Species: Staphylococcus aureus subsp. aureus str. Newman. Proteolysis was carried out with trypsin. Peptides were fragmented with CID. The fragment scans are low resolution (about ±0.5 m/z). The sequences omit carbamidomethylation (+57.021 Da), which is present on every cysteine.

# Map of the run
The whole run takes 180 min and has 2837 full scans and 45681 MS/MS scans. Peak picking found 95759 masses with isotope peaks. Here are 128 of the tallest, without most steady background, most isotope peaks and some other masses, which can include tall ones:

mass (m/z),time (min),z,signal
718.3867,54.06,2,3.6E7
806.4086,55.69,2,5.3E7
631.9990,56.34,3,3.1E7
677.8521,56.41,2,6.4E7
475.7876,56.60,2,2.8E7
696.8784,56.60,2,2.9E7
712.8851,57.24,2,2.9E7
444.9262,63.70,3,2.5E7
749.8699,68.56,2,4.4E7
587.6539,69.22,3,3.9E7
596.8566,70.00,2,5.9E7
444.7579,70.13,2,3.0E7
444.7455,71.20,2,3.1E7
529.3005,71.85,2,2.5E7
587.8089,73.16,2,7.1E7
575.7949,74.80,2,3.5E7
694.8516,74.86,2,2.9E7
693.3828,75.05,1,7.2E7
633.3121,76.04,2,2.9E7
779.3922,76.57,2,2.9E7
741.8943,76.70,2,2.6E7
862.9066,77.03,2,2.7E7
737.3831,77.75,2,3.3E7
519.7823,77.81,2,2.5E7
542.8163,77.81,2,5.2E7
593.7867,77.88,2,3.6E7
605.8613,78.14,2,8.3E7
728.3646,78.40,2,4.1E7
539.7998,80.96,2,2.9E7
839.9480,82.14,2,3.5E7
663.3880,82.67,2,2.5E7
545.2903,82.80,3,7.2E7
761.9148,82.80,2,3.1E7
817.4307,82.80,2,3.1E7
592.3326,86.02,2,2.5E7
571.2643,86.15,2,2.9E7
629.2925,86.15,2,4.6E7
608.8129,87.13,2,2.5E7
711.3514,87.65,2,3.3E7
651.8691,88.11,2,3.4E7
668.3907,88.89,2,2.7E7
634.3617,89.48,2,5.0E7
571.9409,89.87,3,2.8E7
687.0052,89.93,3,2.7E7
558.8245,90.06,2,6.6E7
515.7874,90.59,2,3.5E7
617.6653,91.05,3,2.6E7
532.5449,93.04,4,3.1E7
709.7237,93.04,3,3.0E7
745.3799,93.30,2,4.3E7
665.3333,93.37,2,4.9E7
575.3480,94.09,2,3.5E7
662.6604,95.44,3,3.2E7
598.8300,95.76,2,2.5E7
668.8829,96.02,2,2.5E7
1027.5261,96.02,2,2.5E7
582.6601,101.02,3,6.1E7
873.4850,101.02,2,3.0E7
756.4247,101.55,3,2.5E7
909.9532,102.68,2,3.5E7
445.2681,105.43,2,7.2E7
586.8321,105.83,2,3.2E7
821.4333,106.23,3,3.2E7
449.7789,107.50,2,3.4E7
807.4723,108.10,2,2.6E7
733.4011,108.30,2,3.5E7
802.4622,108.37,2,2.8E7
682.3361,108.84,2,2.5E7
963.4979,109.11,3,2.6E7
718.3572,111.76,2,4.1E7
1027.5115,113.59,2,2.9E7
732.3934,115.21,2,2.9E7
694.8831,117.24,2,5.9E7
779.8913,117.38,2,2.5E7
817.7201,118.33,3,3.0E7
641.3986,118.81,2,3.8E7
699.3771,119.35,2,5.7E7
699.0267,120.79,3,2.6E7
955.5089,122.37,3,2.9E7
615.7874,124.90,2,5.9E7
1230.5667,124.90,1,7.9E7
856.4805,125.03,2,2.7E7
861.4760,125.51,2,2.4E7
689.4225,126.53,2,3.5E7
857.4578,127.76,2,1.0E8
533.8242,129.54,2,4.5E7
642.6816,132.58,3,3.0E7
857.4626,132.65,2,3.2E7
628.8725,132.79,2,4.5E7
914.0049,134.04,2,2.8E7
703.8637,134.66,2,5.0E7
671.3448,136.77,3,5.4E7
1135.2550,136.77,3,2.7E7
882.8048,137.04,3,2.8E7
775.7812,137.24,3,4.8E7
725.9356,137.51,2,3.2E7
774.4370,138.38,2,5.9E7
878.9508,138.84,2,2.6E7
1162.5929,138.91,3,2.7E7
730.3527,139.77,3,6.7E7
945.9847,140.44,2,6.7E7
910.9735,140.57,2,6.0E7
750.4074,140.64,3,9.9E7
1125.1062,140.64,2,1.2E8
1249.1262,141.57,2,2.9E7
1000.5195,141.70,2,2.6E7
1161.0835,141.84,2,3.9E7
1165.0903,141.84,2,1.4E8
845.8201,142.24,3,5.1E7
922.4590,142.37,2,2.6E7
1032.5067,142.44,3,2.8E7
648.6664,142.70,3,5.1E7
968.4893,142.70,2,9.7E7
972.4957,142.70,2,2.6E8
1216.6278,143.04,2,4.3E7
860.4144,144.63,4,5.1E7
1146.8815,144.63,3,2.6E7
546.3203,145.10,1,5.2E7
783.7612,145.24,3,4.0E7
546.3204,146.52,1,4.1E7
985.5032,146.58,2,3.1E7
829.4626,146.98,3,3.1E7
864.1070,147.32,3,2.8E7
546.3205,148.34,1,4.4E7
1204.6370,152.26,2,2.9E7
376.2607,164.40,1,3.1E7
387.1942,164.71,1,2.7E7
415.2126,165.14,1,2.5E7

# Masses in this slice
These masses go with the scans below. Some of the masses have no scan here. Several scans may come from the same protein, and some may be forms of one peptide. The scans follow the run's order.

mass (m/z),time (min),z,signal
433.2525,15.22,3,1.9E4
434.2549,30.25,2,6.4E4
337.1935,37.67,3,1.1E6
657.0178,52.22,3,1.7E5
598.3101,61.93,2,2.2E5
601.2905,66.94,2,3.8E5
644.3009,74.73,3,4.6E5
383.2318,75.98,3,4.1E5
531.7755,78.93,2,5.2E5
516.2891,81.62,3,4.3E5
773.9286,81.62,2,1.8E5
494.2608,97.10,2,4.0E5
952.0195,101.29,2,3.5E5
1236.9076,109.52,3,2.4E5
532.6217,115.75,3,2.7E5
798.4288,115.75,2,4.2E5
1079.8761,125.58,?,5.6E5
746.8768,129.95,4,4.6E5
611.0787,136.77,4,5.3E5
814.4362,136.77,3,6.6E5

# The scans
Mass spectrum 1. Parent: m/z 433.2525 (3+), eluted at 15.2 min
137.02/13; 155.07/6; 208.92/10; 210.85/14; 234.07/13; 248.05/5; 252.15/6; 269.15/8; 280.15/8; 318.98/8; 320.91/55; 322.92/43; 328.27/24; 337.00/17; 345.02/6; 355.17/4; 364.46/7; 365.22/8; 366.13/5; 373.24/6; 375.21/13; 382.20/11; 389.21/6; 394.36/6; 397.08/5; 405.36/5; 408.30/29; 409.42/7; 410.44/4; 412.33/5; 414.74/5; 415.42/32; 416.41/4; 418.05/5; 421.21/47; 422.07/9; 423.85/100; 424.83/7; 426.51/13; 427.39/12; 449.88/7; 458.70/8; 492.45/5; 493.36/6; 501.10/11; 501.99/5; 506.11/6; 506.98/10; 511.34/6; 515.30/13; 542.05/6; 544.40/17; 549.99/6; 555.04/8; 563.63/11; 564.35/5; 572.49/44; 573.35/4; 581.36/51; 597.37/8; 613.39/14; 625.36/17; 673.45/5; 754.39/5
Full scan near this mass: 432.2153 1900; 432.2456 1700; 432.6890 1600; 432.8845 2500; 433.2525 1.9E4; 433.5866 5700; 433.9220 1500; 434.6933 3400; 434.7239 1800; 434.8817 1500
Ranked matches:
#1 R[Label:13C(6)15N(4)]IQK[Label:13C(6)15N(2)]ENEINK[Label:13C(6)15N(2)]	99%
Protein: Protein GrpE (grpE, A6QHC4)
Fragment assignments:
137.02/13 = ?; 155.07/6 = y1; 208.92/10 = ?; 210.85/14 = ?; 234.07/13 = ?; 248.05/5 = ?; 252.15/6 = ?; 269.15/8 = y2; 280.15/8 = b2; 318.98/8 = ?; 320.91/55 = ?; 322.92/43 = ?; 328.27/24 = b5-H2O++; 337.00/17 = ?; 345.02/6 = ?; 355.17/4 = ?; 364.46/7 = ?; 365.22/8 = ?; 366.13/5 = ?; 373.24/6 = ?; 375.21/13 = ?; 382.20/11 = y3; 389.21/6 = ?; 394.36/6 = b6++; 397.08/5 = ?; 405.36/5 = ?; 408.30/29 = b3; 409.42/7 = b3 13C; 410.44/4 = ?; 412.33/5 = ?; 414.74/5 = ?; 415.42/32 = ?; 416.41/4 = ?; 418.05/5 = ?; 421.21/47 = ?; 422.07/9 = ?; 423.85/100 = ?; 424.83/7 = ?; 426.51/13 = ?; 427.39/12 = ?; 449.88/7 = ?; 458.70/8 = b7++; 492.45/5 = ?; 493.36/6 = ?; 501.10/11 = ?; 501.99/5 = ?; 506.11/6 = ?; 506.98/10 = ?; 511.34/6 = y4; 515.30/13 = b8++; 542.05/6 = ?; 544.40/17 = b4; 549.99/6 = ?; 555.04/8 = ?; 563.63/11 = ?; 564.35/5 = ?; 572.49/44 = b9++; 573.35/4 = ?; 581.36/51 = ?; 597.37/8 = ?; 613.39/14 = ?; 625.36/17 = y5; 673.45/5 = b5; 754.39/5 = y6

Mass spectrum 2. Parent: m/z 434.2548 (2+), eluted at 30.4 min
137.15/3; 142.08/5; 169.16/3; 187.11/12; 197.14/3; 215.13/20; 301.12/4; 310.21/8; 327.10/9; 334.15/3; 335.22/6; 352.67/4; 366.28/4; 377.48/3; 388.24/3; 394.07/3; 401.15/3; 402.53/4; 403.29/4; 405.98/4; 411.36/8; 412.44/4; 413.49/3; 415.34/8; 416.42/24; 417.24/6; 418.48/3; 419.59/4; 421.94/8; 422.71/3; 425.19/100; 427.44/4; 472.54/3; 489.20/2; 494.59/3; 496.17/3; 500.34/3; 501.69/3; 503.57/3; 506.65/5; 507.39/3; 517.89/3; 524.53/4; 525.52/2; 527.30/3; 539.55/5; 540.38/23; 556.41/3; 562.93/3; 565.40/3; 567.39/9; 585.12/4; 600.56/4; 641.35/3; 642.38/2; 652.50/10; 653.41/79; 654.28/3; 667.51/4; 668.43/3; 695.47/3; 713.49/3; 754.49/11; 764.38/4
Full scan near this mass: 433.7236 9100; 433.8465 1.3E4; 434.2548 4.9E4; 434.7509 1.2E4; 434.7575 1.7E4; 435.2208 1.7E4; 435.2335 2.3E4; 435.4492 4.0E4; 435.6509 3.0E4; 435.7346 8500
Ranked matches:
#1 LTIEQQK[Label:13C(6)15N(2)]	99%
Protein: TelA-like protein SAV1406 (SAV1406, P60107)
Fragment assignments:
137.15/3 = y1-H2O; 142.08/5 = ?; 169.16/3 = ?; 187.11/12 = a2; 197.14/3 = b2-H2O; 215.13/20 = b2; 301.12/4 = ?; 310.21/8 = b3-H2O; 327.10/9 = y5++; 334.15/3 = ?; 335.22/6 = ?; 352.67/4 = ?; 366.28/4 = ?; 377.48/3 = ?; 388.24/3 = ?; 394.07/3 = ?; 401.15/3 = ?; 402.53/4 = ?; 403.29/4 = ?; 405.98/4 = ?; 411.36/8 = y3; 412.44/4 = ?; 413.49/3 = ?; 415.34/8 = ?; 416.42/24 = ?; 417.24/6 = ?; 418.48/3 = ?; 419.59/4 = ?; 421.94/8 = ?; 422.71/3 = ?; 425.19/100 = precursor-H2O++; 427.44/4 = ?; 472.54/3 = ?; 489.20/2 = ?; 494.59/3 = ?; 496.17/3 = ?; 500.34/3 = ?; 501.69/3 = ?; 503.57/3 = ?; 506.65/5 = ?; 507.39/3 = ?; 517.89/3 = ?; 524.53/4 = ?; 525.52/2 = ?; 527.30/3 = ?; 539.55/5 = ?; 540.38/23 = y4; 556.41/3 = ?; 562.93/3 = ?; 565.40/3 = ?; 567.39/9 = b5-H2O; 585.12/4 = ?; 600.56/4 = ?; 641.35/3 = ?; 642.38/2 = ?; 652.50/10 = ?; 653.41/79 = y5; 654.28/3 = y5 13C; 667.51/4 = ?; 668.43/3 = ?; 695.47/3 = b6-H2O; 713.49/3 = b6; 754.49/11 = y6; 764.38/4 = ?

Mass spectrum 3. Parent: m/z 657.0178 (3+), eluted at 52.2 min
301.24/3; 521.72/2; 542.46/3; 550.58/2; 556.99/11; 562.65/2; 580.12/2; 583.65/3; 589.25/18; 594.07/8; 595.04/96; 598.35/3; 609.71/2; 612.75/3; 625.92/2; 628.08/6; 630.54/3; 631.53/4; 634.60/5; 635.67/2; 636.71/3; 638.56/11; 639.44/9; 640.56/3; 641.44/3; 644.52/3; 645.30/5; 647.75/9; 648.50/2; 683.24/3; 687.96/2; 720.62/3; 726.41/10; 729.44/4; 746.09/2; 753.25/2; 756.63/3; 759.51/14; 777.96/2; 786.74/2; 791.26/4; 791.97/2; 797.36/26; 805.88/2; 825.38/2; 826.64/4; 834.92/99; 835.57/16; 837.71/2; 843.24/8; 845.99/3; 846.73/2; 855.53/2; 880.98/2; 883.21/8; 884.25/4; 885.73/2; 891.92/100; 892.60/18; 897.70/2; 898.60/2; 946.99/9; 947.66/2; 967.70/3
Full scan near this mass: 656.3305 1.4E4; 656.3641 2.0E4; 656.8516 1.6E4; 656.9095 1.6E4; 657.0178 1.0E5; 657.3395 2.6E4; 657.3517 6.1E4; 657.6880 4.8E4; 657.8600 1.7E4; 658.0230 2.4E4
Ranked matches:
#1 SVNPNELNTDK[Label:13C(6)15N(2)]PSMLK[Label:13C(6)15N(2)]R[Label:13C(6)15N(4)]	98%
Protein: TelA-like protein SAV1406 (SAV1406, P60107)
Fragment assignments:
301.24/3 = b3; 521.72/2 = ?; 542.46/3 = ?; 550.58/2 = ?; 556.99/11 = y14+++; 562.65/2 = ?; 580.12/2 = ?; 583.65/3 = ?; 589.25/18 = ?; 594.07/8 = ?; 595.04/96 = y15+++; 598.35/3 = ?; 609.71/2 = ?; 612.75/3 = ?; 625.92/2 = ?; 628.08/6 = ?; 630.54/3 = ?; 631.53/4 = ?; 634.60/5 = ?; 635.67/2 = ?; 636.71/3 = ?; 638.56/11 = ?; 639.44/9 = ?; 640.56/3 = ?; 641.44/3 = ?; 644.52/3 = ?; 645.30/5 = ?; 647.75/9 = ?; 648.50/2 = ?; 683.24/3 = ?; 687.96/2 = ?; 720.62/3 = ?; 726.41/10 = a7; 729.44/4 = y12++; 746.09/2 = ?; 753.25/2 = ?; 756.63/3 = ?; 759.51/14 = b14-H2O++; 777.96/2 = ?; 786.74/2 = ?; 791.26/4 = ?; 791.97/2 = ?; 797.36/26 = ?; 805.88/2 = ?; 825.38/2 = ?; 826.64/4 = ?; 834.92/99 = y14++; 835.57/16 = ?; 837.71/2 = ?; 843.24/8 = ?; 845.99/3 = ?; 846.73/2 = ?; 855.53/2 = ?; 880.98/2 = ?; 883.21/8 = ?; 884.25/4 = ?; 885.73/2 = ?; 891.92/100 = y15++; 892.60/18 = ?; 897.70/2 = ?; 898.60/2 = ?; 946.99/9 = ?; 947.66/2 = ?; 967.70/3 = ?

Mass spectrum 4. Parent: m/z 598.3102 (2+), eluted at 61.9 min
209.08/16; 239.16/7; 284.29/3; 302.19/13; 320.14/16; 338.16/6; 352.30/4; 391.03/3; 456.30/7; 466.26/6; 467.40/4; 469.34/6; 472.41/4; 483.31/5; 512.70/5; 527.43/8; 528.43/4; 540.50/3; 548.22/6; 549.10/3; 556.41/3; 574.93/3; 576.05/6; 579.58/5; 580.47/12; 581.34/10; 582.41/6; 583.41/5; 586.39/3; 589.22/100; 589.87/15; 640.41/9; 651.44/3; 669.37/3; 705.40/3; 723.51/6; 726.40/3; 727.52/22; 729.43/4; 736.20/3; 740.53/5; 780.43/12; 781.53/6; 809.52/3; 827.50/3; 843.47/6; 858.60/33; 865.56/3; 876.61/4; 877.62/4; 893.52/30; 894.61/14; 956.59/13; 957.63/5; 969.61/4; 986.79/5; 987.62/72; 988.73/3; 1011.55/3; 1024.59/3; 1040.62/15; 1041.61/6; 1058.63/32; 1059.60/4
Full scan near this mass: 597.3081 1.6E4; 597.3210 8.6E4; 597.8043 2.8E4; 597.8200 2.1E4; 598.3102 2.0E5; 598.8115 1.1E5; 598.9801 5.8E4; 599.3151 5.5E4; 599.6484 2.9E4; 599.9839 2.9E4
Ranked matches:
#1 HAEMSLASLAR[Label:13C(6)15N(4)]	99%
Protein: Uncharacterized protein (NWMN_0823, A0A0H3KFC1)
Fragment assignments:
209.08/16 = b2; 239.16/7 = ?; 284.29/3 = ?; 302.19/13 = ?; 320.14/16 = b3-H2O; 338.16/6 = b3; 352.30/4 = y3-NH3; 391.03/3 = ?; 456.30/7 = y4; 466.26/6 = ?; 467.40/4 = ?; 469.34/6 = b4; 472.41/4 = ?; 483.31/5 = ?; 512.70/5 = ?; 527.43/8 = y5; 528.43/4 = ?; 540.50/3 = ?; 548.22/6 = ?; 549.10/3 = ?; 556.41/3 = b5; 574.93/3 = ?; 576.05/6 = ?; 579.58/5 = ?; 580.47/12 = ?; 581.34/10 = ?; 582.41/6 = ?; 583.41/5 = ?; 586.39/3 = ?; 589.22/100 = precursor-H2O++; 589.87/15 = ?; 640.41/9 = y6; 651.44/3 = b6-H2O; 669.37/3 = b6; 705.40/3 = ?; 723.51/6 = ?; 726.40/3 = ?; 727.52/22 = y7; 729.43/4 = ?; 736.20/3 = ?; 740.53/5 = b7; 780.43/12 = ?; 781.53/6 = ?; 809.52/3 = b8-H2O; 827.50/3 = b8; 843.47/6 = ?; 858.60/33 = y8; 865.56/3 = ?; 876.61/4 = ?; 877.62/4 = ?; 893.52/30 = ?; 894.61/14 = ?; 956.59/13 = ?; 957.63/5 = ?; 969.61/4 = y9-H2O; 986.79/5 = ?; 987.62/72 = y9; 988.73/3 = y9 13C; 1011.55/3 = b10; 1024.59/3 = ?; 1040.62/15 = y10-H2O; 1041.61/6 = ?; 1058.63/32 = y10; 1059.60/4 = y10 13C

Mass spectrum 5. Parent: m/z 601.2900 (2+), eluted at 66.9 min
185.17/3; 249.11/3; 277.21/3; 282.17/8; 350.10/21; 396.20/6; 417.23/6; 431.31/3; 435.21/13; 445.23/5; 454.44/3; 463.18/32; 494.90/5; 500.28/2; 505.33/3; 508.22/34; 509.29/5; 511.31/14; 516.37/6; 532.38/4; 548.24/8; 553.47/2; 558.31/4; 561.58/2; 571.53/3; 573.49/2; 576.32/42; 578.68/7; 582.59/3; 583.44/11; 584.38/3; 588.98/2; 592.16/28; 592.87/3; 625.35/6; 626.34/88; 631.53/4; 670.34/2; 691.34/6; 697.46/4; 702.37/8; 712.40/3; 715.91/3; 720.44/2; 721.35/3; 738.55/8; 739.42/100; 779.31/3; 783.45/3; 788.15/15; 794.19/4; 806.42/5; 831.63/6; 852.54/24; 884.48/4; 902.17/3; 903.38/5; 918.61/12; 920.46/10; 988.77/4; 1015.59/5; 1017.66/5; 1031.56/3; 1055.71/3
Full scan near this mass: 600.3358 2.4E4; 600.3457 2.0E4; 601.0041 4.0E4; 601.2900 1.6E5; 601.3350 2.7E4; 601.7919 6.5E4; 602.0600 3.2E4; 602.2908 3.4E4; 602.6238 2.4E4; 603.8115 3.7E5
Ranked matches:
#1 ADYLIDDNPR[Label:13C(6)15N(4)]	99%
Protein: Putative 5'(3')-deoxyribonucleotidase (SAV0725, P66840)
Fragment assignments:
185.17/3 = y1; 249.11/3 = ?; 277.21/3 = ?; 282.17/8 = y2; 350.10/21 = b3; 396.20/6 = y3; 417.23/6 = ?; 431.31/3 = ?; 435.21/13 = a4; 445.23/5 = b4-H2O; 454.44/3 = ?; 463.18/32 = b4; 494.90/5 = ?; 500.28/2 = ?; 505.33/3 = ?; 508.22/34 = y8++; 509.29/5 = ?; 511.31/14 = y4; 516.37/6 = ?; 532.38/4 = ?; 548.24/8 = a5; 553.47/2 = ?; 558.31/4 = b5-H2O; 561.58/2 = ?; 571.53/3 = ?; 573.49/2 = ?; 576.32/42 = b5; 578.68/7 = ?; 582.59/3 = ?; 583.44/11 = ?; 584.38/3 = ?; 588.98/2 = ?; 592.16/28 = precursor-H2O++; 592.87/3 = ?; 625.35/6 = ?; 626.34/88 = y5; 631.53/4 = ?; 670.34/2 = ?; 691.34/6 = b6; 697.46/4 = ?; 702.37/8 = ?; 712.40/3 = ?; 715.91/3 = ?; 720.44/2 = ?; 721.35/3 = y6-H2O; 738.55/8 = ?; 739.42/100 = y6; 779.31/3 = ?; 783.45/3 = ?; 788.15/15 = ?; 794.19/4 = ?; 806.42/5 = b7; 831.63/6 = ?; 852.54/24 = y7; 884.48/4 = ?; 902.17/3 = ?; 903.38/5 = b8-NH3; 918.61/12 = ?; 920.46/10 = b8; 988.77/4 = ?; 1015.59/5 = y8; 1017.66/5 = ?; 1031.56/3 = ?; 1055.71/3 = ?

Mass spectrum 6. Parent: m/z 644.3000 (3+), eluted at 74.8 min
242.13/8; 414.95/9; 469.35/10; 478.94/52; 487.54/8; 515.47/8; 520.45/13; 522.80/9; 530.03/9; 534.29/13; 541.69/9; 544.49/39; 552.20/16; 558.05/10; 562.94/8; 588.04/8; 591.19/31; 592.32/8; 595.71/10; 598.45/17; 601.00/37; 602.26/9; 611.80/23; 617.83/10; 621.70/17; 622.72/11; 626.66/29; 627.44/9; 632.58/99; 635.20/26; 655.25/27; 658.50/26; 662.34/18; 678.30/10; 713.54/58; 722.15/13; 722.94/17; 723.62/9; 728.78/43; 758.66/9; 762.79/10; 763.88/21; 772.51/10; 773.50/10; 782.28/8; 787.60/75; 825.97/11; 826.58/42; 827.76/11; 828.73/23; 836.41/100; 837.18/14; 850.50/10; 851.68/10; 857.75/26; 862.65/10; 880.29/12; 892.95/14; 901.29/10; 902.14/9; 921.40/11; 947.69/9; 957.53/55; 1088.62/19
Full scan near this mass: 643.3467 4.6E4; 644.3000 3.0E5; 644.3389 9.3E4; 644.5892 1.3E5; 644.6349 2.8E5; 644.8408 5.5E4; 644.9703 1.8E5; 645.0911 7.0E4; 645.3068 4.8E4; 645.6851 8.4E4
Ranked matches:
#1 QMSQFSHQMLDEVQSK[Label:13C(6)15N(2)]	99%
Protein: TelA-like protein SAV1406 (SAV1406, P60107)
Fragment assignments:
242.13/8 = y2 or b2-H2O; 414.95/9 = ?; 469.35/10 = y4; 478.94/52 = b8-H2O++ or y8++; 487.54/8 = ?; 515.47/8 = ?; 520.45/13 = ?; 522.80/9 = ?; 530.03/9 = ?; 534.29/13 = ?; 541.69/9 = ?; 544.49/39 = b9-H2O++; 552.20/16 = ?; 558.05/10 = ?; 562.94/8 = ?; 588.04/8 = ?; 591.19/31 = ?; 592.32/8 = ?; 595.71/10 = ?; 598.45/17 = y5; 601.00/37 = b10-H2O++; 602.26/9 = ?; 611.80/23 = y10++; 617.83/10 = ?; 621.70/17 = ?; 622.72/11 = ?; 626.66/29 = ?; 627.44/9 = ?; 632.58/99 = ?; 635.20/26 = ?; 655.25/27 = ?; 658.50/26 = ?; 662.34/18 = ?; 678.30/10 = ?; 713.54/58 = y6; 722.15/13 = ?; 722.94/17 = ?; 723.62/9 = ?; 728.78/43 = y12++; 758.66/9 = ?; 762.79/10 = ?; 763.88/21 = ?; 772.51/10 = ?; 773.50/10 = ?; 782.28/8 = ?; 787.60/75 = ?; 825.97/11 = ?; 826.58/42 = y7; 827.76/11 = y7 13C; 828.73/23 = ?; 836.41/100 = y14++; 837.18/14 = ?; 850.50/10 = ?; 851.68/10 = ?; 857.75/26 = ?; 862.65/10 = ?; 880.29/12 = ?; 892.95/14 = ?; 901.29/10 = ?; 902.14/9 = ?; 921.40/11 = ?; 947.69/9 = ?; 957.53/55 = y8; 1088.62/19 = ?

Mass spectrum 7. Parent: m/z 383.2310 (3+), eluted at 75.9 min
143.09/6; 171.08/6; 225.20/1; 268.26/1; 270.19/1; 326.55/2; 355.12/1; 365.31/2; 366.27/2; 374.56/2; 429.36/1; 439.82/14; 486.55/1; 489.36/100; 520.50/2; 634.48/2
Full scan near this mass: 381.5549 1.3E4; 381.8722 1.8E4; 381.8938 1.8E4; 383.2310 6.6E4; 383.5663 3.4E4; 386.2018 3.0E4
Ranked matches:
#1 GIVDLDTLK[Label:13C(6)15N(2)]R[Label:13C(6)15N(4)]	75%
Protein: TelA-like protein SAV1406 (SAV1406, P60107), if the peptide is right
Fragment assignments:
143.09/6 = a2; 171.08/6 = b2; 225.20/1 = ?; 268.26/1 = ?; 270.19/1 = ?; 326.55/2 = y8+++; 355.12/1 = ?; 365.31/2 = ?; 366.27/2 = ?; 374.56/2 = ?; 429.36/1 = ?; 439.82/14 = y7++; 486.55/1 = ?; 489.36/100 = y8++; 520.50/2 = ?; 634.48/2 = ?

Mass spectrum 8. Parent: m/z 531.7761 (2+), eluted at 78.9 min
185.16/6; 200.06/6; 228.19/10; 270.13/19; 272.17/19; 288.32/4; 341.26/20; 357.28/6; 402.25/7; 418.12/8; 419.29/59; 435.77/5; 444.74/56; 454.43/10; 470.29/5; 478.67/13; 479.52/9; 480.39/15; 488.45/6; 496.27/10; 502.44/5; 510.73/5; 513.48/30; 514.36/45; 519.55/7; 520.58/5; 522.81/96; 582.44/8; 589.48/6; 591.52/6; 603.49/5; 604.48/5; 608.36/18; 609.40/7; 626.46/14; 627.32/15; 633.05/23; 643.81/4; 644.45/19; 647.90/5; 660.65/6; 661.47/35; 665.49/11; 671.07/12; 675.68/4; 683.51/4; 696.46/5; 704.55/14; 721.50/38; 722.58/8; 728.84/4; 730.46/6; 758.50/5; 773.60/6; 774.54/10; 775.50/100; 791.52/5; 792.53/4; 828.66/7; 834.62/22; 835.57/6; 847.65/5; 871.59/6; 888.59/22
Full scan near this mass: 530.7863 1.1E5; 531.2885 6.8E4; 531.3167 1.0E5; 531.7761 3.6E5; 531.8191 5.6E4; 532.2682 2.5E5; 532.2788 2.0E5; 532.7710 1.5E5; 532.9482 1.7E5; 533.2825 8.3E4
Ranked matches:
#1 SSINEIFSR[Label:13C(6)15N(4)]	99%
Protein: TelA-like protein SAV1406 (SAV1406, P60107)
Fragment assignments:
185.16/6 = y1; 200.06/6 = ?; 228.19/10 = ?; 270.13/19 = ?; 272.17/19 = y2; 288.32/4 = b3; 341.26/20 = ?; 357.28/6 = ?; 402.25/7 = ?; 418.12/8 = ?; 419.29/59 = y3; 435.77/5 = ?; 444.74/56 = y7++; 454.43/10 = ?; 470.29/5 = ?; 478.67/13 = ?; 479.52/9 = ?; 480.39/15 = ?; 488.45/6 = y8++; 496.27/10 = ?; 502.44/5 = ?; 510.73/5 = ?; 513.48/30 = ?; 514.36/45 = b5-NH3 or y4-H2O; 519.55/7 = ?; 520.58/5 = ?; 522.81/96 = precursor-H2O++; 582.44/8 = ?; 589.48/6 = ?; 591.52/6 = ?; 603.49/5 = ?; 604.48/5 = ?; 608.36/18 = ?; 609.40/7 = ?; 626.46/14 = b6-H2O; 627.32/15 = b6-NH3; 633.05/23 = ?; 643.81/4 = ?; 644.45/19 = b6; 647.90/5 = ?; 660.65/6 = ?; 661.47/35 = y5; 665.49/11 = ?; 671.07/12 = ?; 675.68/4 = ?; 683.51/4 = ?; 696.46/5 = ?; 704.55/14 = ?; 721.50/38 = ?; 722.58/8 = ?; 728.84/4 = ?; 730.46/6 = ?; 758.50/5 = y6-NH3; 773.60/6 = ?; 774.54/10 = b7-NH3; 775.50/100 = y6; 791.52/5 = b7; 792.53/4 = ?; 828.66/7 = ?; 834.62/22 = ?; 835.57/6 = ?; 847.65/5 = ?; 871.59/6 = y7-NH3; 888.59/22 = y7

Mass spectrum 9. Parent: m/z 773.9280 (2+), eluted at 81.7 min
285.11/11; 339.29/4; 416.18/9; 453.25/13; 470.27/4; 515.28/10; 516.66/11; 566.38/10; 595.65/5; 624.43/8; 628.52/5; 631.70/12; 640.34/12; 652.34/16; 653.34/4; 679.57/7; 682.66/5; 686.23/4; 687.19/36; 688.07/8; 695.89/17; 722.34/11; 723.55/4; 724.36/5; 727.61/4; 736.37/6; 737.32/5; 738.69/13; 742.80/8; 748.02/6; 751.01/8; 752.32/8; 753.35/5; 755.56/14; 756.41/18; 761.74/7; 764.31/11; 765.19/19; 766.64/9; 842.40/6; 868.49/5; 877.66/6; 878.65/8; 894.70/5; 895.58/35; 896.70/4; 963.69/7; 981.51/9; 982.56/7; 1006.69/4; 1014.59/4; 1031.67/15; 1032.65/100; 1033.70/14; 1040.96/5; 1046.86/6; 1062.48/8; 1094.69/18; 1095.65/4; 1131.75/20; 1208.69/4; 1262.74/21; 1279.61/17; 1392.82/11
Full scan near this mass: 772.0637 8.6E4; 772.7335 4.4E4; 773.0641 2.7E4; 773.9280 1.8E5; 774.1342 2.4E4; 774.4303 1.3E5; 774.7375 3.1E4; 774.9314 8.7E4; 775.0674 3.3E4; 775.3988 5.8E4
Ranked matches:
#1 GVQMVHESLINALK[Label:13C(6)15N(2)]	99%
Protein: Protein GrpE (grpE, A6QHC4)
Fragment assignments:
285.11/11 = b3; 339.29/4 = y3; 416.18/9 = b4; 453.25/13 = y4; 470.27/4 = ?; 515.28/10 = b5; 516.66/11 = ?; 566.38/10 = y5; 595.65/5 = ?; 624.43/8 = a6; 628.52/5 = ?; 631.70/12 = ?; 640.34/12 = b12++; 652.34/16 = b6; 653.34/4 = b6 13C; 679.57/7 = y6; 682.66/5 = ?; 686.23/4 = ?; 687.19/36 = y12-H2O++; 688.07/8 = ?; 695.89/17 = y12++; 722.34/11 = ?; 723.55/4 = ?; 724.36/5 = ?; 727.61/4 = ?; 736.37/6 = ?; 737.32/5 = ?; 738.69/13 = ?; 742.80/8 = ?; 748.02/6 = ?; 751.01/8 = ?; 752.32/8 = ?; 753.35/5 = ?; 755.56/14 = ?; 756.41/18 = ?; 761.74/7 = ?; 764.31/11 = b7-NH3; 765.19/19 = precursor-H2O++; 766.64/9 = y7; 842.40/6 = ?; 868.49/5 = b8; 877.66/6 = y8-H2O; 878.65/8 = ?; 894.70/5 = ?; 895.58/35 = y8; 896.70/4 = y8 13C; 963.69/7 = ?; 981.51/9 = b9; 982.56/7 = ?; 1006.69/4 = ?; 1014.59/4 = y9-H2O; 1031.67/15 = ?; 1032.65/100 = y9; 1033.70/14 = y9 13C; 1040.96/5 = ?; 1046.86/6 = ?; 1062.48/8 = ?; 1094.69/18 = b10; 1095.65/4 = b10 13C; 1131.75/20 = y10; 1208.69/4 = b11; 1262.74/21 = y11; 1279.61/17 = b12; 1392.82/11 = b13

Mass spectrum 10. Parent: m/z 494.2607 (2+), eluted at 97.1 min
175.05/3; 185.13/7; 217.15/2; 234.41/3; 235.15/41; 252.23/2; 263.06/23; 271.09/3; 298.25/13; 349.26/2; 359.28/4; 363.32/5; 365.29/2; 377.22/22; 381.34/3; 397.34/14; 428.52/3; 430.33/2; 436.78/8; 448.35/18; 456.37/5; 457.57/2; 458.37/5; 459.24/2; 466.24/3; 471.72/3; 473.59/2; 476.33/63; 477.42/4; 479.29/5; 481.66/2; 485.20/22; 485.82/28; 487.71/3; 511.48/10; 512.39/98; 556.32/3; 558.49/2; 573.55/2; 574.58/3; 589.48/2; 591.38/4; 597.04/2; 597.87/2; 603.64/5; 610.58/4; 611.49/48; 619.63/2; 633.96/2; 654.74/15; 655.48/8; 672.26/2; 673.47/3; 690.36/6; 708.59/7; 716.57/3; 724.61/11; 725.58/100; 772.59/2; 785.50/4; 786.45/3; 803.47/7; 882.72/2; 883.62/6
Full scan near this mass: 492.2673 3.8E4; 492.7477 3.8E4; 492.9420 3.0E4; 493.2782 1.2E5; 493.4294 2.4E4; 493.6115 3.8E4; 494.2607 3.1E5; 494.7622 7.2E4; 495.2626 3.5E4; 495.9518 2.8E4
Ranked matches:
#1 DFNVDVLR[Label:13C(6)15N(4)]	99%
Protein: Uncharacterized protein (NWMN_0823, A0A0H3KFC1)
Fragment assignments:
175.05/3 = ?; 185.13/7 = y1; 217.15/2 = ?; 234.41/3 = ?; 235.15/41 = a2; 252.23/2 = ?; 263.06/23 = b2; 271.09/3 = ?; 298.25/13 = y2; 349.26/2 = a3; 359.28/4 = b3-H2O; 363.32/5 = y6++; 365.29/2 = ?; 377.22/22 = b3; 381.34/3 = ?; 397.34/14 = y3; 428.52/3 = ?; 430.33/2 = ?; 436.78/8 = y7++; 448.35/18 = a4; 456.37/5 = ?; 457.57/2 = ?; 458.37/5 = ?; 459.24/2 = ?; 466.24/3 = ?; 471.72/3 = ?; 473.59/2 = ?; 476.33/63 = b4; 477.42/4 = b4 13C; 479.29/5 = ?; 481.66/2 = ?; 485.20/22 = precursor-H2O++; 485.82/28 = ?; 487.71/3 = ?; 511.48/10 = ?; 512.39/98 = y4; 556.32/3 = ?; 558.49/2 = ?; 573.55/2 = ?; 574.58/3 = ?; 589.48/2 = ?; 591.38/4 = b5; 597.04/2 = ?; 597.87/2 = ?; 603.64/5 = ?; 610.58/4 = ?; 611.49/48 = y5; 619.63/2 = ?; 633.96/2 = ?; 654.74/15 = ?; 655.48/8 = ?; 672.26/2 = ?; 673.47/3 = ?; 690.36/6 = b6; 708.59/7 = ?; 716.57/3 = ?; 724.61/11 = ?; 725.58/100 = y6; 772.59/2 = ?; 785.50/4 = b7-H2O; 786.45/3 = ?; 803.47/7 = b7; 882.72/2 = ?; 883.62/6 = ?

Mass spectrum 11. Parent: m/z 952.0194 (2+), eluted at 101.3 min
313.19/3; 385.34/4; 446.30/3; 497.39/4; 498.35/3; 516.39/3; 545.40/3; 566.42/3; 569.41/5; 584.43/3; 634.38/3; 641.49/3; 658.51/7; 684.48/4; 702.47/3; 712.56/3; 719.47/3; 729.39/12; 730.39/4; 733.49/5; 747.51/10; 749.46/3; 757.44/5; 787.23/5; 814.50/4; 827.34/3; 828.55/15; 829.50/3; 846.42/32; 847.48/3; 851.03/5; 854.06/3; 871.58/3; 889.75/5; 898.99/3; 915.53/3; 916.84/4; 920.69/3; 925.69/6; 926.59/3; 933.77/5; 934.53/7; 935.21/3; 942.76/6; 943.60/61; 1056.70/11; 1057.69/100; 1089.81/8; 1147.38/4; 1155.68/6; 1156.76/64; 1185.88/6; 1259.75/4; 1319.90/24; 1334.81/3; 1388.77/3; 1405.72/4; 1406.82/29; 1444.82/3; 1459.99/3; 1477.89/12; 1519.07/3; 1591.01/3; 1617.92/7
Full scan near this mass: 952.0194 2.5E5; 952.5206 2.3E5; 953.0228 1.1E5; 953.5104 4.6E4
Ranked matches:
#1 IAQIASYVNPNYALVTR[Label:13C(6)15N(4)]	99%
Protein: Glycerophosphoryl diester phosphodiesterase (NWMN_1614, A0A0H3KH17)
Fragment assignments:
313.19/3 = b3; 385.34/4 = y3; 446.30/3 = ?; 497.39/4 = b5; 498.35/3 = ?; 516.39/3 = ?; 545.40/3 = ?; 566.42/3 = b6-H2O; 569.41/5 = y5; 584.43/3 = b6; 634.38/3 = ?; 641.49/3 = ?; 658.51/7 = ?; 684.48/4 = ?; 702.47/3 = ?; 712.56/3 = ?; 719.47/3 = a7; 729.39/12 = b7-H2O; 730.39/4 = ?; 733.49/5 = ?; 747.51/10 = b7; 749.46/3 = ?; 757.44/5 = ?; 787.23/5 = ?; 814.50/4 = ?; 827.34/3 = ?; 828.55/15 = b8-H2O or y7-H2O; 829.50/3 = ?; 846.42/32 = y7 or b8; 847.48/3 = ?; 851.03/5 = ?; 854.06/3 = ?; 871.58/3 = ?; 889.75/5 = ?; 898.99/3 = ?; 915.53/3 = ?; 916.84/4 = ?; 920.69/3 = ?; 925.69/6 = y8-H2O; 926.59/3 = ?; 933.77/5 = ?; 934.53/7 = ?; 935.21/3 = ?; 942.76/6 = ?; 943.60/61 = y8; 1056.70/11 = ?; 1057.69/100 = y9; 1089.81/8 = ?; 1147.38/4 = ?; 1155.68/6 = ?; 1156.76/64 = y10; 1185.88/6 = ?; 1259.75/4 = ?; 1319.90/24 = y11; 1334.81/3 = b12; 1388.77/3 = ?; 1405.72/4 = b13; 1406.82/29 = y12; 1444.82/3 = ?; 1459.99/3 = ?; 1477.89/12 = y13; 1519.07/3 = ?; 1591.01/3 = y14; 1617.92/7 = b15

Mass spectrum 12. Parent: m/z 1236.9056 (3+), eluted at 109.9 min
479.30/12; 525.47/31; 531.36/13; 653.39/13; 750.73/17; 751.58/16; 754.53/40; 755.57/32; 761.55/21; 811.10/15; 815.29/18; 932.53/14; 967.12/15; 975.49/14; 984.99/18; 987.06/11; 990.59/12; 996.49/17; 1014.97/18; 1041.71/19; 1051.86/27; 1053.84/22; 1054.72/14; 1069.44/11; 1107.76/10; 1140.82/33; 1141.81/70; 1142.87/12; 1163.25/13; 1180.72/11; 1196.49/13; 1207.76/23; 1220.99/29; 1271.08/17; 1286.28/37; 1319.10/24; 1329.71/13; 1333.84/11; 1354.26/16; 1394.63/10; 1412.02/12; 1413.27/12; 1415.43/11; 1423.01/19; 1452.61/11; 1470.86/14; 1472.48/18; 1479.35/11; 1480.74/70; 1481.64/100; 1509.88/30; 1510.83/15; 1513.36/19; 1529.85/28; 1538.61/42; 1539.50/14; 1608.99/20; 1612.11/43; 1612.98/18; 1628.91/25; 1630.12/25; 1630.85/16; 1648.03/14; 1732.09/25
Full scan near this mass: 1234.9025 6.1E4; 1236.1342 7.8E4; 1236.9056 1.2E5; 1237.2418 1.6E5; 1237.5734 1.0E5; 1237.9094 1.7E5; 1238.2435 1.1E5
Ranked matches:
#1 TEGEAFDPNIHQAVVQDDNPDFESGEITQELQK[Label:13C(6)15N(2)]	85%
Protein: Protein GrpE (grpE, A6QHC4)
Fragment assignments:
479.30/12 = ?; 525.47/31 = y4; 531.36/13 = ?; 653.39/13 = y5; 750.73/17 = ?; 751.58/16 = ?; 754.53/40 = y6; 755.57/32 = ?; 761.55/21 = ?; 811.10/15 = ?; 815.29/18 = y14++; 932.53/14 = ?; 967.12/15 = ?; 975.49/14 = ?; 984.99/18 = ?; 987.06/11 = y17++; 990.59/12 = ?; 996.49/17 = ?; 1014.97/18 = ?; 1041.71/19 = ?; 1051.86/27 = ?; 1053.84/22 = y9; 1054.72/14 = y9 13C; 1069.44/11 = ?; 1107.76/10 = ?; 1140.82/33 = y10; 1141.81/70 = ?; 1142.87/12 = ?; 1163.25/13 = ?; 1180.72/11 = ?; 1196.49/13 = ?; 1207.76/23 = ?; 1220.99/29 = b22++; 1271.08/17 = ?; 1286.28/37 = ?; 1319.10/24 = ?; 1329.71/13 = ?; 1333.84/11 = ?; 1354.26/16 = ?; 1394.63/10 = ?; 1412.02/12 = ?; 1413.27/12 = ?; 1415.43/11 = ?; 1423.01/19 = y25-H2O++; 1452.61/11 = ?; 1470.86/14 = ?; 1472.48/18 = ?; 1479.35/11 = ?; 1480.74/70 = ?; 1481.64/100 = ?; 1509.88/30 = b14; 1510.83/15 = b14 13C; 1513.36/19 = ?; 1529.85/28 = ?; 1538.61/42 = ?; 1539.50/14 = ?; 1608.99/20 = b15; 1612.11/43 = ?; 1612.98/18 = ?; 1628.91/25 = y14; 1630.12/25 = ?; 1630.85/16 = ?; 1648.03/14 = ?; 1732.09/25 = ?

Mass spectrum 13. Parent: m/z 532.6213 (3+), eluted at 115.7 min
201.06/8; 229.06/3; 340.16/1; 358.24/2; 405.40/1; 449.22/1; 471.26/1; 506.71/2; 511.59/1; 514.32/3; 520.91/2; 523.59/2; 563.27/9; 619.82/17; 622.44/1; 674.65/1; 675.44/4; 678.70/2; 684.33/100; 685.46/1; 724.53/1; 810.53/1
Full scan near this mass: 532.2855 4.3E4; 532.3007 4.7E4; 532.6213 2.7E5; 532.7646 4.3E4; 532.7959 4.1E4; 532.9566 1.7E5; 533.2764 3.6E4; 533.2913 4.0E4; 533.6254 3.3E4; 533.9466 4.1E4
Ranked matches:
#1 DIELLDTLYDK[Label:13C(6)15N(2)]NK[Label:13C(6)15N(2)]	99%
Protein: TelA-like protein SAV1406 (SAV1406, P60107)
Fragment assignments:
201.06/8 = a2; 229.06/3 = b2; 340.16/1 = ?; 358.24/2 = ?; 405.40/1 = ?; 449.22/1 = ?; 471.26/1 = ?; 506.71/2 = ?; 511.59/1 = ?; 514.32/3 = ?; 520.91/2 = ?; 523.59/2 = ?; 563.27/9 = y9++; 619.82/17 = y10++; 622.44/1 = ?; 674.65/1 = ?; 675.44/4 = y11-H2O++; 678.70/2 = ?; 684.33/100 = y11++; 685.46/1 = ?; 724.53/1 = ?; 810.53/1 = ?

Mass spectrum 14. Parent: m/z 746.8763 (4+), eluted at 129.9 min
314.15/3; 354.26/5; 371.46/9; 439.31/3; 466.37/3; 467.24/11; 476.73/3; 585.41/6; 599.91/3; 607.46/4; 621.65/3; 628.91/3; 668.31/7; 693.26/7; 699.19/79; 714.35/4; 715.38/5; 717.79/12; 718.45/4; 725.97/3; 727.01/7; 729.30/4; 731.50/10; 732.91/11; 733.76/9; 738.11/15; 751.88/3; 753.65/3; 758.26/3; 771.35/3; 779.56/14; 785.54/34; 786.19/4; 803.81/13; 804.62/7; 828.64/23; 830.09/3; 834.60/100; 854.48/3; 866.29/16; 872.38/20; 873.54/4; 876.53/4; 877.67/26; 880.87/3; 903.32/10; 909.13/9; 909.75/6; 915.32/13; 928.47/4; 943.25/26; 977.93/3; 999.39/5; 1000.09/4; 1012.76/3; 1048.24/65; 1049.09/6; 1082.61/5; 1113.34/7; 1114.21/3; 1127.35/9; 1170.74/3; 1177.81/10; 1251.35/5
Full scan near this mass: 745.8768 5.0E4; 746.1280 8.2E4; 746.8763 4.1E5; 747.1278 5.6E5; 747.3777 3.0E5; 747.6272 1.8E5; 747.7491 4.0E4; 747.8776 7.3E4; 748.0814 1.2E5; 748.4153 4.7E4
Ranked matches:
#1 QLEIFTGTPIMFTAVHNINDDR[Label:13C(6)15N(4)]FER[Label:13C(6)15N(4)]	99%
Protein: Putative 5'(3')-deoxyribonucleotidase (SAV0725, P66840)
Fragment assignments:
314.15/3 = ?; 354.26/5 = b3-NH3; 371.46/9 = ?; 439.31/3 = ?; 466.37/3 = ?; 467.24/11 = b4-NH3; 476.73/3 = ?; 585.41/6 = ?; 599.91/3 = ?; 607.46/4 = ?; 621.65/3 = ?; 628.91/3 = ?; 668.31/7 = ?; 693.26/7 = ?; 699.19/79 = y17+++; 714.35/4 = b6-H2O; 715.38/5 = b6-NH3; 717.79/12 = y11++; 718.45/4 = ?; 725.97/3 = ?; 727.01/7 = ?; 729.30/4 = ?; 731.50/10 = b13-H2O++; 732.91/11 = y18+++; 733.76/9 = ?; 738.11/15 = ?; 751.88/3 = ?; 753.65/3 = y12++; 758.26/3 = ?; 771.35/3 = b7-H2O; 779.56/14 = y20-H2O+++; 785.54/34 = y20+++; 786.19/4 = ?; 803.81/13 = y13++; 804.62/7 = ?; 828.64/23 = ?; 830.09/3 = ?; 834.60/100 = y21+++; 854.48/3 = ?; 866.29/16 = ?; 872.38/20 = b8-H2O or y22+++; 873.54/4 = ?; 876.53/4 = ?; 877.67/26 = y14++; 880.87/3 = ?; 903.32/10 = ?; 909.13/9 = ?; 909.75/6 = ?; 915.32/13 = y23+++; 928.47/4 = ?; 943.25/26 = y15++; 977.93/3 = ?; 999.39/5 = ?; 1000.09/4 = ?; 1012.76/3 = ?; 1048.24/65 = y17++; 1049.09/6 = ?; 1082.61/5 = b10-H2O; 1113.34/7 = ?; 1114.21/3 = ?; 1127.35/9 = y19++; 1170.74/3 = ?; 1177.81/10 = y20++; 1251.35/5 = y21++

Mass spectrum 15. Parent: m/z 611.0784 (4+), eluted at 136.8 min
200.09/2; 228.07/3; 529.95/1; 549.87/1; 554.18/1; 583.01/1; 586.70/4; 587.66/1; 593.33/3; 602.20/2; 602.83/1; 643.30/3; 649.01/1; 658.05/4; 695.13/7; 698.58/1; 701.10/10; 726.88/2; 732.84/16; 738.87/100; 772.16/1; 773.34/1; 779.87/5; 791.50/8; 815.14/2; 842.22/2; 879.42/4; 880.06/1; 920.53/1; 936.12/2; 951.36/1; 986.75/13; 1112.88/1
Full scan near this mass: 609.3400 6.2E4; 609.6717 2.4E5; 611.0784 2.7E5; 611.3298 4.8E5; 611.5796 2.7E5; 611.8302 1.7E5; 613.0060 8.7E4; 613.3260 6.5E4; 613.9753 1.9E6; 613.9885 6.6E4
Ranked matches:
#1 NIIETIEETLIIQQHGR[Label:13C(6)15N(4)]EER[Label:13C(6)15N(4)]	90%
Protein: TelA-like protein SAV1406 (SAV1406, P60107)
Fragment assignments:
200.09/2 = a2; 228.07/3 = b2; 529.95/1 = ?; 549.87/1 = ?; 554.18/1 = ?; 583.01/1 = ?; 586.70/4 = ?; 587.66/1 = ?; 593.33/3 = ?; 602.20/2 = ?; 602.83/1 = ?; 643.30/3 = y10++; 649.01/1 = ?; 658.05/4 = y16+++; 695.13/7 = ?; 698.58/1 = ?; 701.10/10 = y17+++; 726.88/2 = ?; 732.84/16 = y18-H2O+++; 738.87/100 = y18+++; 772.16/1 = ?; 773.34/1 = ?; 779.87/5 = ?; 791.50/8 = ?; 815.14/2 = y13++; 842.22/2 = ?; 879.42/4 = ?; 880.06/1 = ?; 920.53/1 = ?; 936.12/2 = y15++; 951.36/1 = ?; 986.75/13 = y16++; 1112.88/1 = ?

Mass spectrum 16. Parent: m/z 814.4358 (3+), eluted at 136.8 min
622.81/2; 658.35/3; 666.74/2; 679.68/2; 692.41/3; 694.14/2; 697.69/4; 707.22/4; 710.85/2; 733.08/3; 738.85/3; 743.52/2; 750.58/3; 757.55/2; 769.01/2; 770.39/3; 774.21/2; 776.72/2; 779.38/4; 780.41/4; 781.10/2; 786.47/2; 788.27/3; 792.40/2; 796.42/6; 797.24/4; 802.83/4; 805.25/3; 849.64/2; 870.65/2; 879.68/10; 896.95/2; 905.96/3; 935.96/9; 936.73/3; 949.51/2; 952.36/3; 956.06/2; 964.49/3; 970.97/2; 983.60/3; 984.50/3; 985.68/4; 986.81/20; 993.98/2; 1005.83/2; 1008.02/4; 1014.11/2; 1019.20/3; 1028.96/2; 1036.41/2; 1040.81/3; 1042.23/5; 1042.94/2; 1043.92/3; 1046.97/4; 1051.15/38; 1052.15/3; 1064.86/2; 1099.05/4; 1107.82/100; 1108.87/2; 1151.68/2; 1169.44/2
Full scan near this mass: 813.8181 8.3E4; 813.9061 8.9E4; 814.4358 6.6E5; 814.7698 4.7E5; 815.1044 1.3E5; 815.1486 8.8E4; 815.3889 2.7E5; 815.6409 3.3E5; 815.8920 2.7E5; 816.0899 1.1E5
Ranked matches:
#1 NIIETIEETLIIQQHGR[Label:13C(6)15N(4)]EER[Label:13C(6)15N(4)]	90%
Protein: TelA-like protein SAV1406 (SAV1406, P60107)
Fragment assignments:
622.81/2 = ?; 658.35/3 = ?; 666.74/2 = ?; 679.68/2 = ?; 692.41/3 = ?; 694.14/2 = ?; 697.69/4 = ?; 707.22/4 = ?; 710.85/2 = ?; 733.08/3 = ?; 738.85/3 = ?; 743.52/2 = ?; 750.58/3 = ?; 757.55/2 = ?; 769.01/2 = ?; 770.39/3 = ?; 774.21/2 = ?; 776.72/2 = ?; 779.38/4 = ?; 780.41/4 = ?; 781.10/2 = ?; 786.47/2 = ?; 788.27/3 = ?; 792.40/2 = ?; 796.42/6 = ?; 797.24/4 = ?; 802.83/4 = ?; 805.25/3 = ?; 849.64/2 = ?; 870.65/2 = ?; 879.68/10 = y14++ or b15-H2O++; 896.95/2 = ?; 905.96/3 = ?; 935.96/9 = y15++; 936.73/3 = ?; 949.51/2 = ?; 952.36/3 = ?; 956.06/2 = ?; 964.49/3 = ?; 970.97/2 = ?; 983.60/3 = ?; 984.50/3 = ?; 985.68/4 = ?; 986.81/20 = y16++; 993.98/2 = ?; 1005.83/2 = ?; 1008.02/4 = ?; 1014.11/2 = ?; 1019.20/3 = ?; 1028.96/2 = ?; 1036.41/2 = ?; 1040.81/3 = ?; 1042.23/5 = ?; 1042.94/2 = ?; 1043.92/3 = ?; 1046.97/4 = ?; 1051.15/38 = y17++; 1052.15/3 = ?; 1064.86/2 = ?; 1099.05/4 = ?; 1107.82/100 = y18++; 1108.87/2 = ?; 1151.68/2 = ?; 1169.44/2 = ?

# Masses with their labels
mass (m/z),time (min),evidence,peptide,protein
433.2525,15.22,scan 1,R[Label:13C(6)15N(4)]IQK[Label:13C(6)15N(2)]ENEINK[Label:13C(6)15N(2)],grpE
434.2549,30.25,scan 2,LTIEQQK[Label:13C(6)15N(2)],SAV1406
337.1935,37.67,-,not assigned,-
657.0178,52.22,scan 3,SVNPNELNTDK[Label:13C(6)15N(2)]PSMLK[Label:13C(6)15N(2)]R[Label:13C(6)15N(4)],SAV1406
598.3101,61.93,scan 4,HAEMSLASLAR[Label:13C(6)15N(4)],Uncharacterized protein (A0A0H3KFC1)
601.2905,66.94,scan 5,ADYLIDDNPR[Label:13C(6)15N(4)],SAV0725
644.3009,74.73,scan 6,QMSQFSHQMLDEVQSK[Label:13C(6)15N(2)],SAV1406
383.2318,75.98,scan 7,GIVDLDTLK[Label:13C(6)15N(2)]R[Label:13C(6)15N(4)] (uncertain),"SAV1406, if the peptide is right"
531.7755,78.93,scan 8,SSINEIFSR[Label:13C(6)15N(4)],SAV1406
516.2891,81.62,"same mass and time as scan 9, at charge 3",GVQMVHESLINALK[Label:13C(6)15N(2)],grpE
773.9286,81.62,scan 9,GVQMVHESLINALK[Label:13C(6)15N(2)],grpE
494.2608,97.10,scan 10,DFNVDVLR[Label:13C(6)15N(4)],Uncharacterized protein (A0A0H3KFC1)
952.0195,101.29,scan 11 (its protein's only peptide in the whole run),IAQIASYVNPNYALVTR[Label:13C(6)15N(4)],Glycerophosphoryl diester phosphodiesterase (A0A0H3KH17) (rests on one peptide)
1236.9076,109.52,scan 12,TEGEAFDPNIHQAVVQDDNPDFESGEITQELQK[Label:13C(6)15N(2)],grpE
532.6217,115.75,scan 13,DIELLDTLYDK[Label:13C(6)15N(2)]NK[Label:13C(6)15N(2)],SAV1406
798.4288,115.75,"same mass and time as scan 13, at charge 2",DIELLDTLYDK[Label:13C(6)15N(2)]NK[Label:13C(6)15N(2)],SAV1406
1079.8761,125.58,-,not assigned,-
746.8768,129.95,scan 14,QLEIFTGTPIMFTAVHNINDDR[Label:13C(6)15N(4)]FER[Label:13C(6)15N(4)],SAV0725
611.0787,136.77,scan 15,NIIETIEETLIIQQHGR[Label:13C(6)15N(4)]EER[Label:13C(6)15N(4)],SAV1406
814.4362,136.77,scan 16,NIIETIEETLIIQQHGR[Label:13C(6)15N(4)]EER[Label:13C(6)15N(4)],SAV1406

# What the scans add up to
- Scans 1, 9 and 12: 3 peptides of Protein GrpE (grpE, A6QHC4). These scans cover residues 90-99, 136-149 and 158-190 of its 208 residues.
- Scans 2, 3, 6, 8, 13, 15 and 16: 6 peptides of TelA-like protein SAV1406 (SAV1406, P60107). These scans cover residues 32-38, 65-80, 98-114, 121-129, 154-166 and 331-350 of its 378 residues. Scan 7 may belong here too.
- Scans 4 and 10: 2 peptides of Uncharacterized protein (NWMN_0823, A0A0H3KFC1). These scans cover residues 73-80 and 103-113 of its 127 residues.
- Scans 5 and 14: 2 peptides of Putative 5'(3')-deoxyribonucleotidase (SAV0725, P66840). These scans cover residues 129-163 of its 180 residues.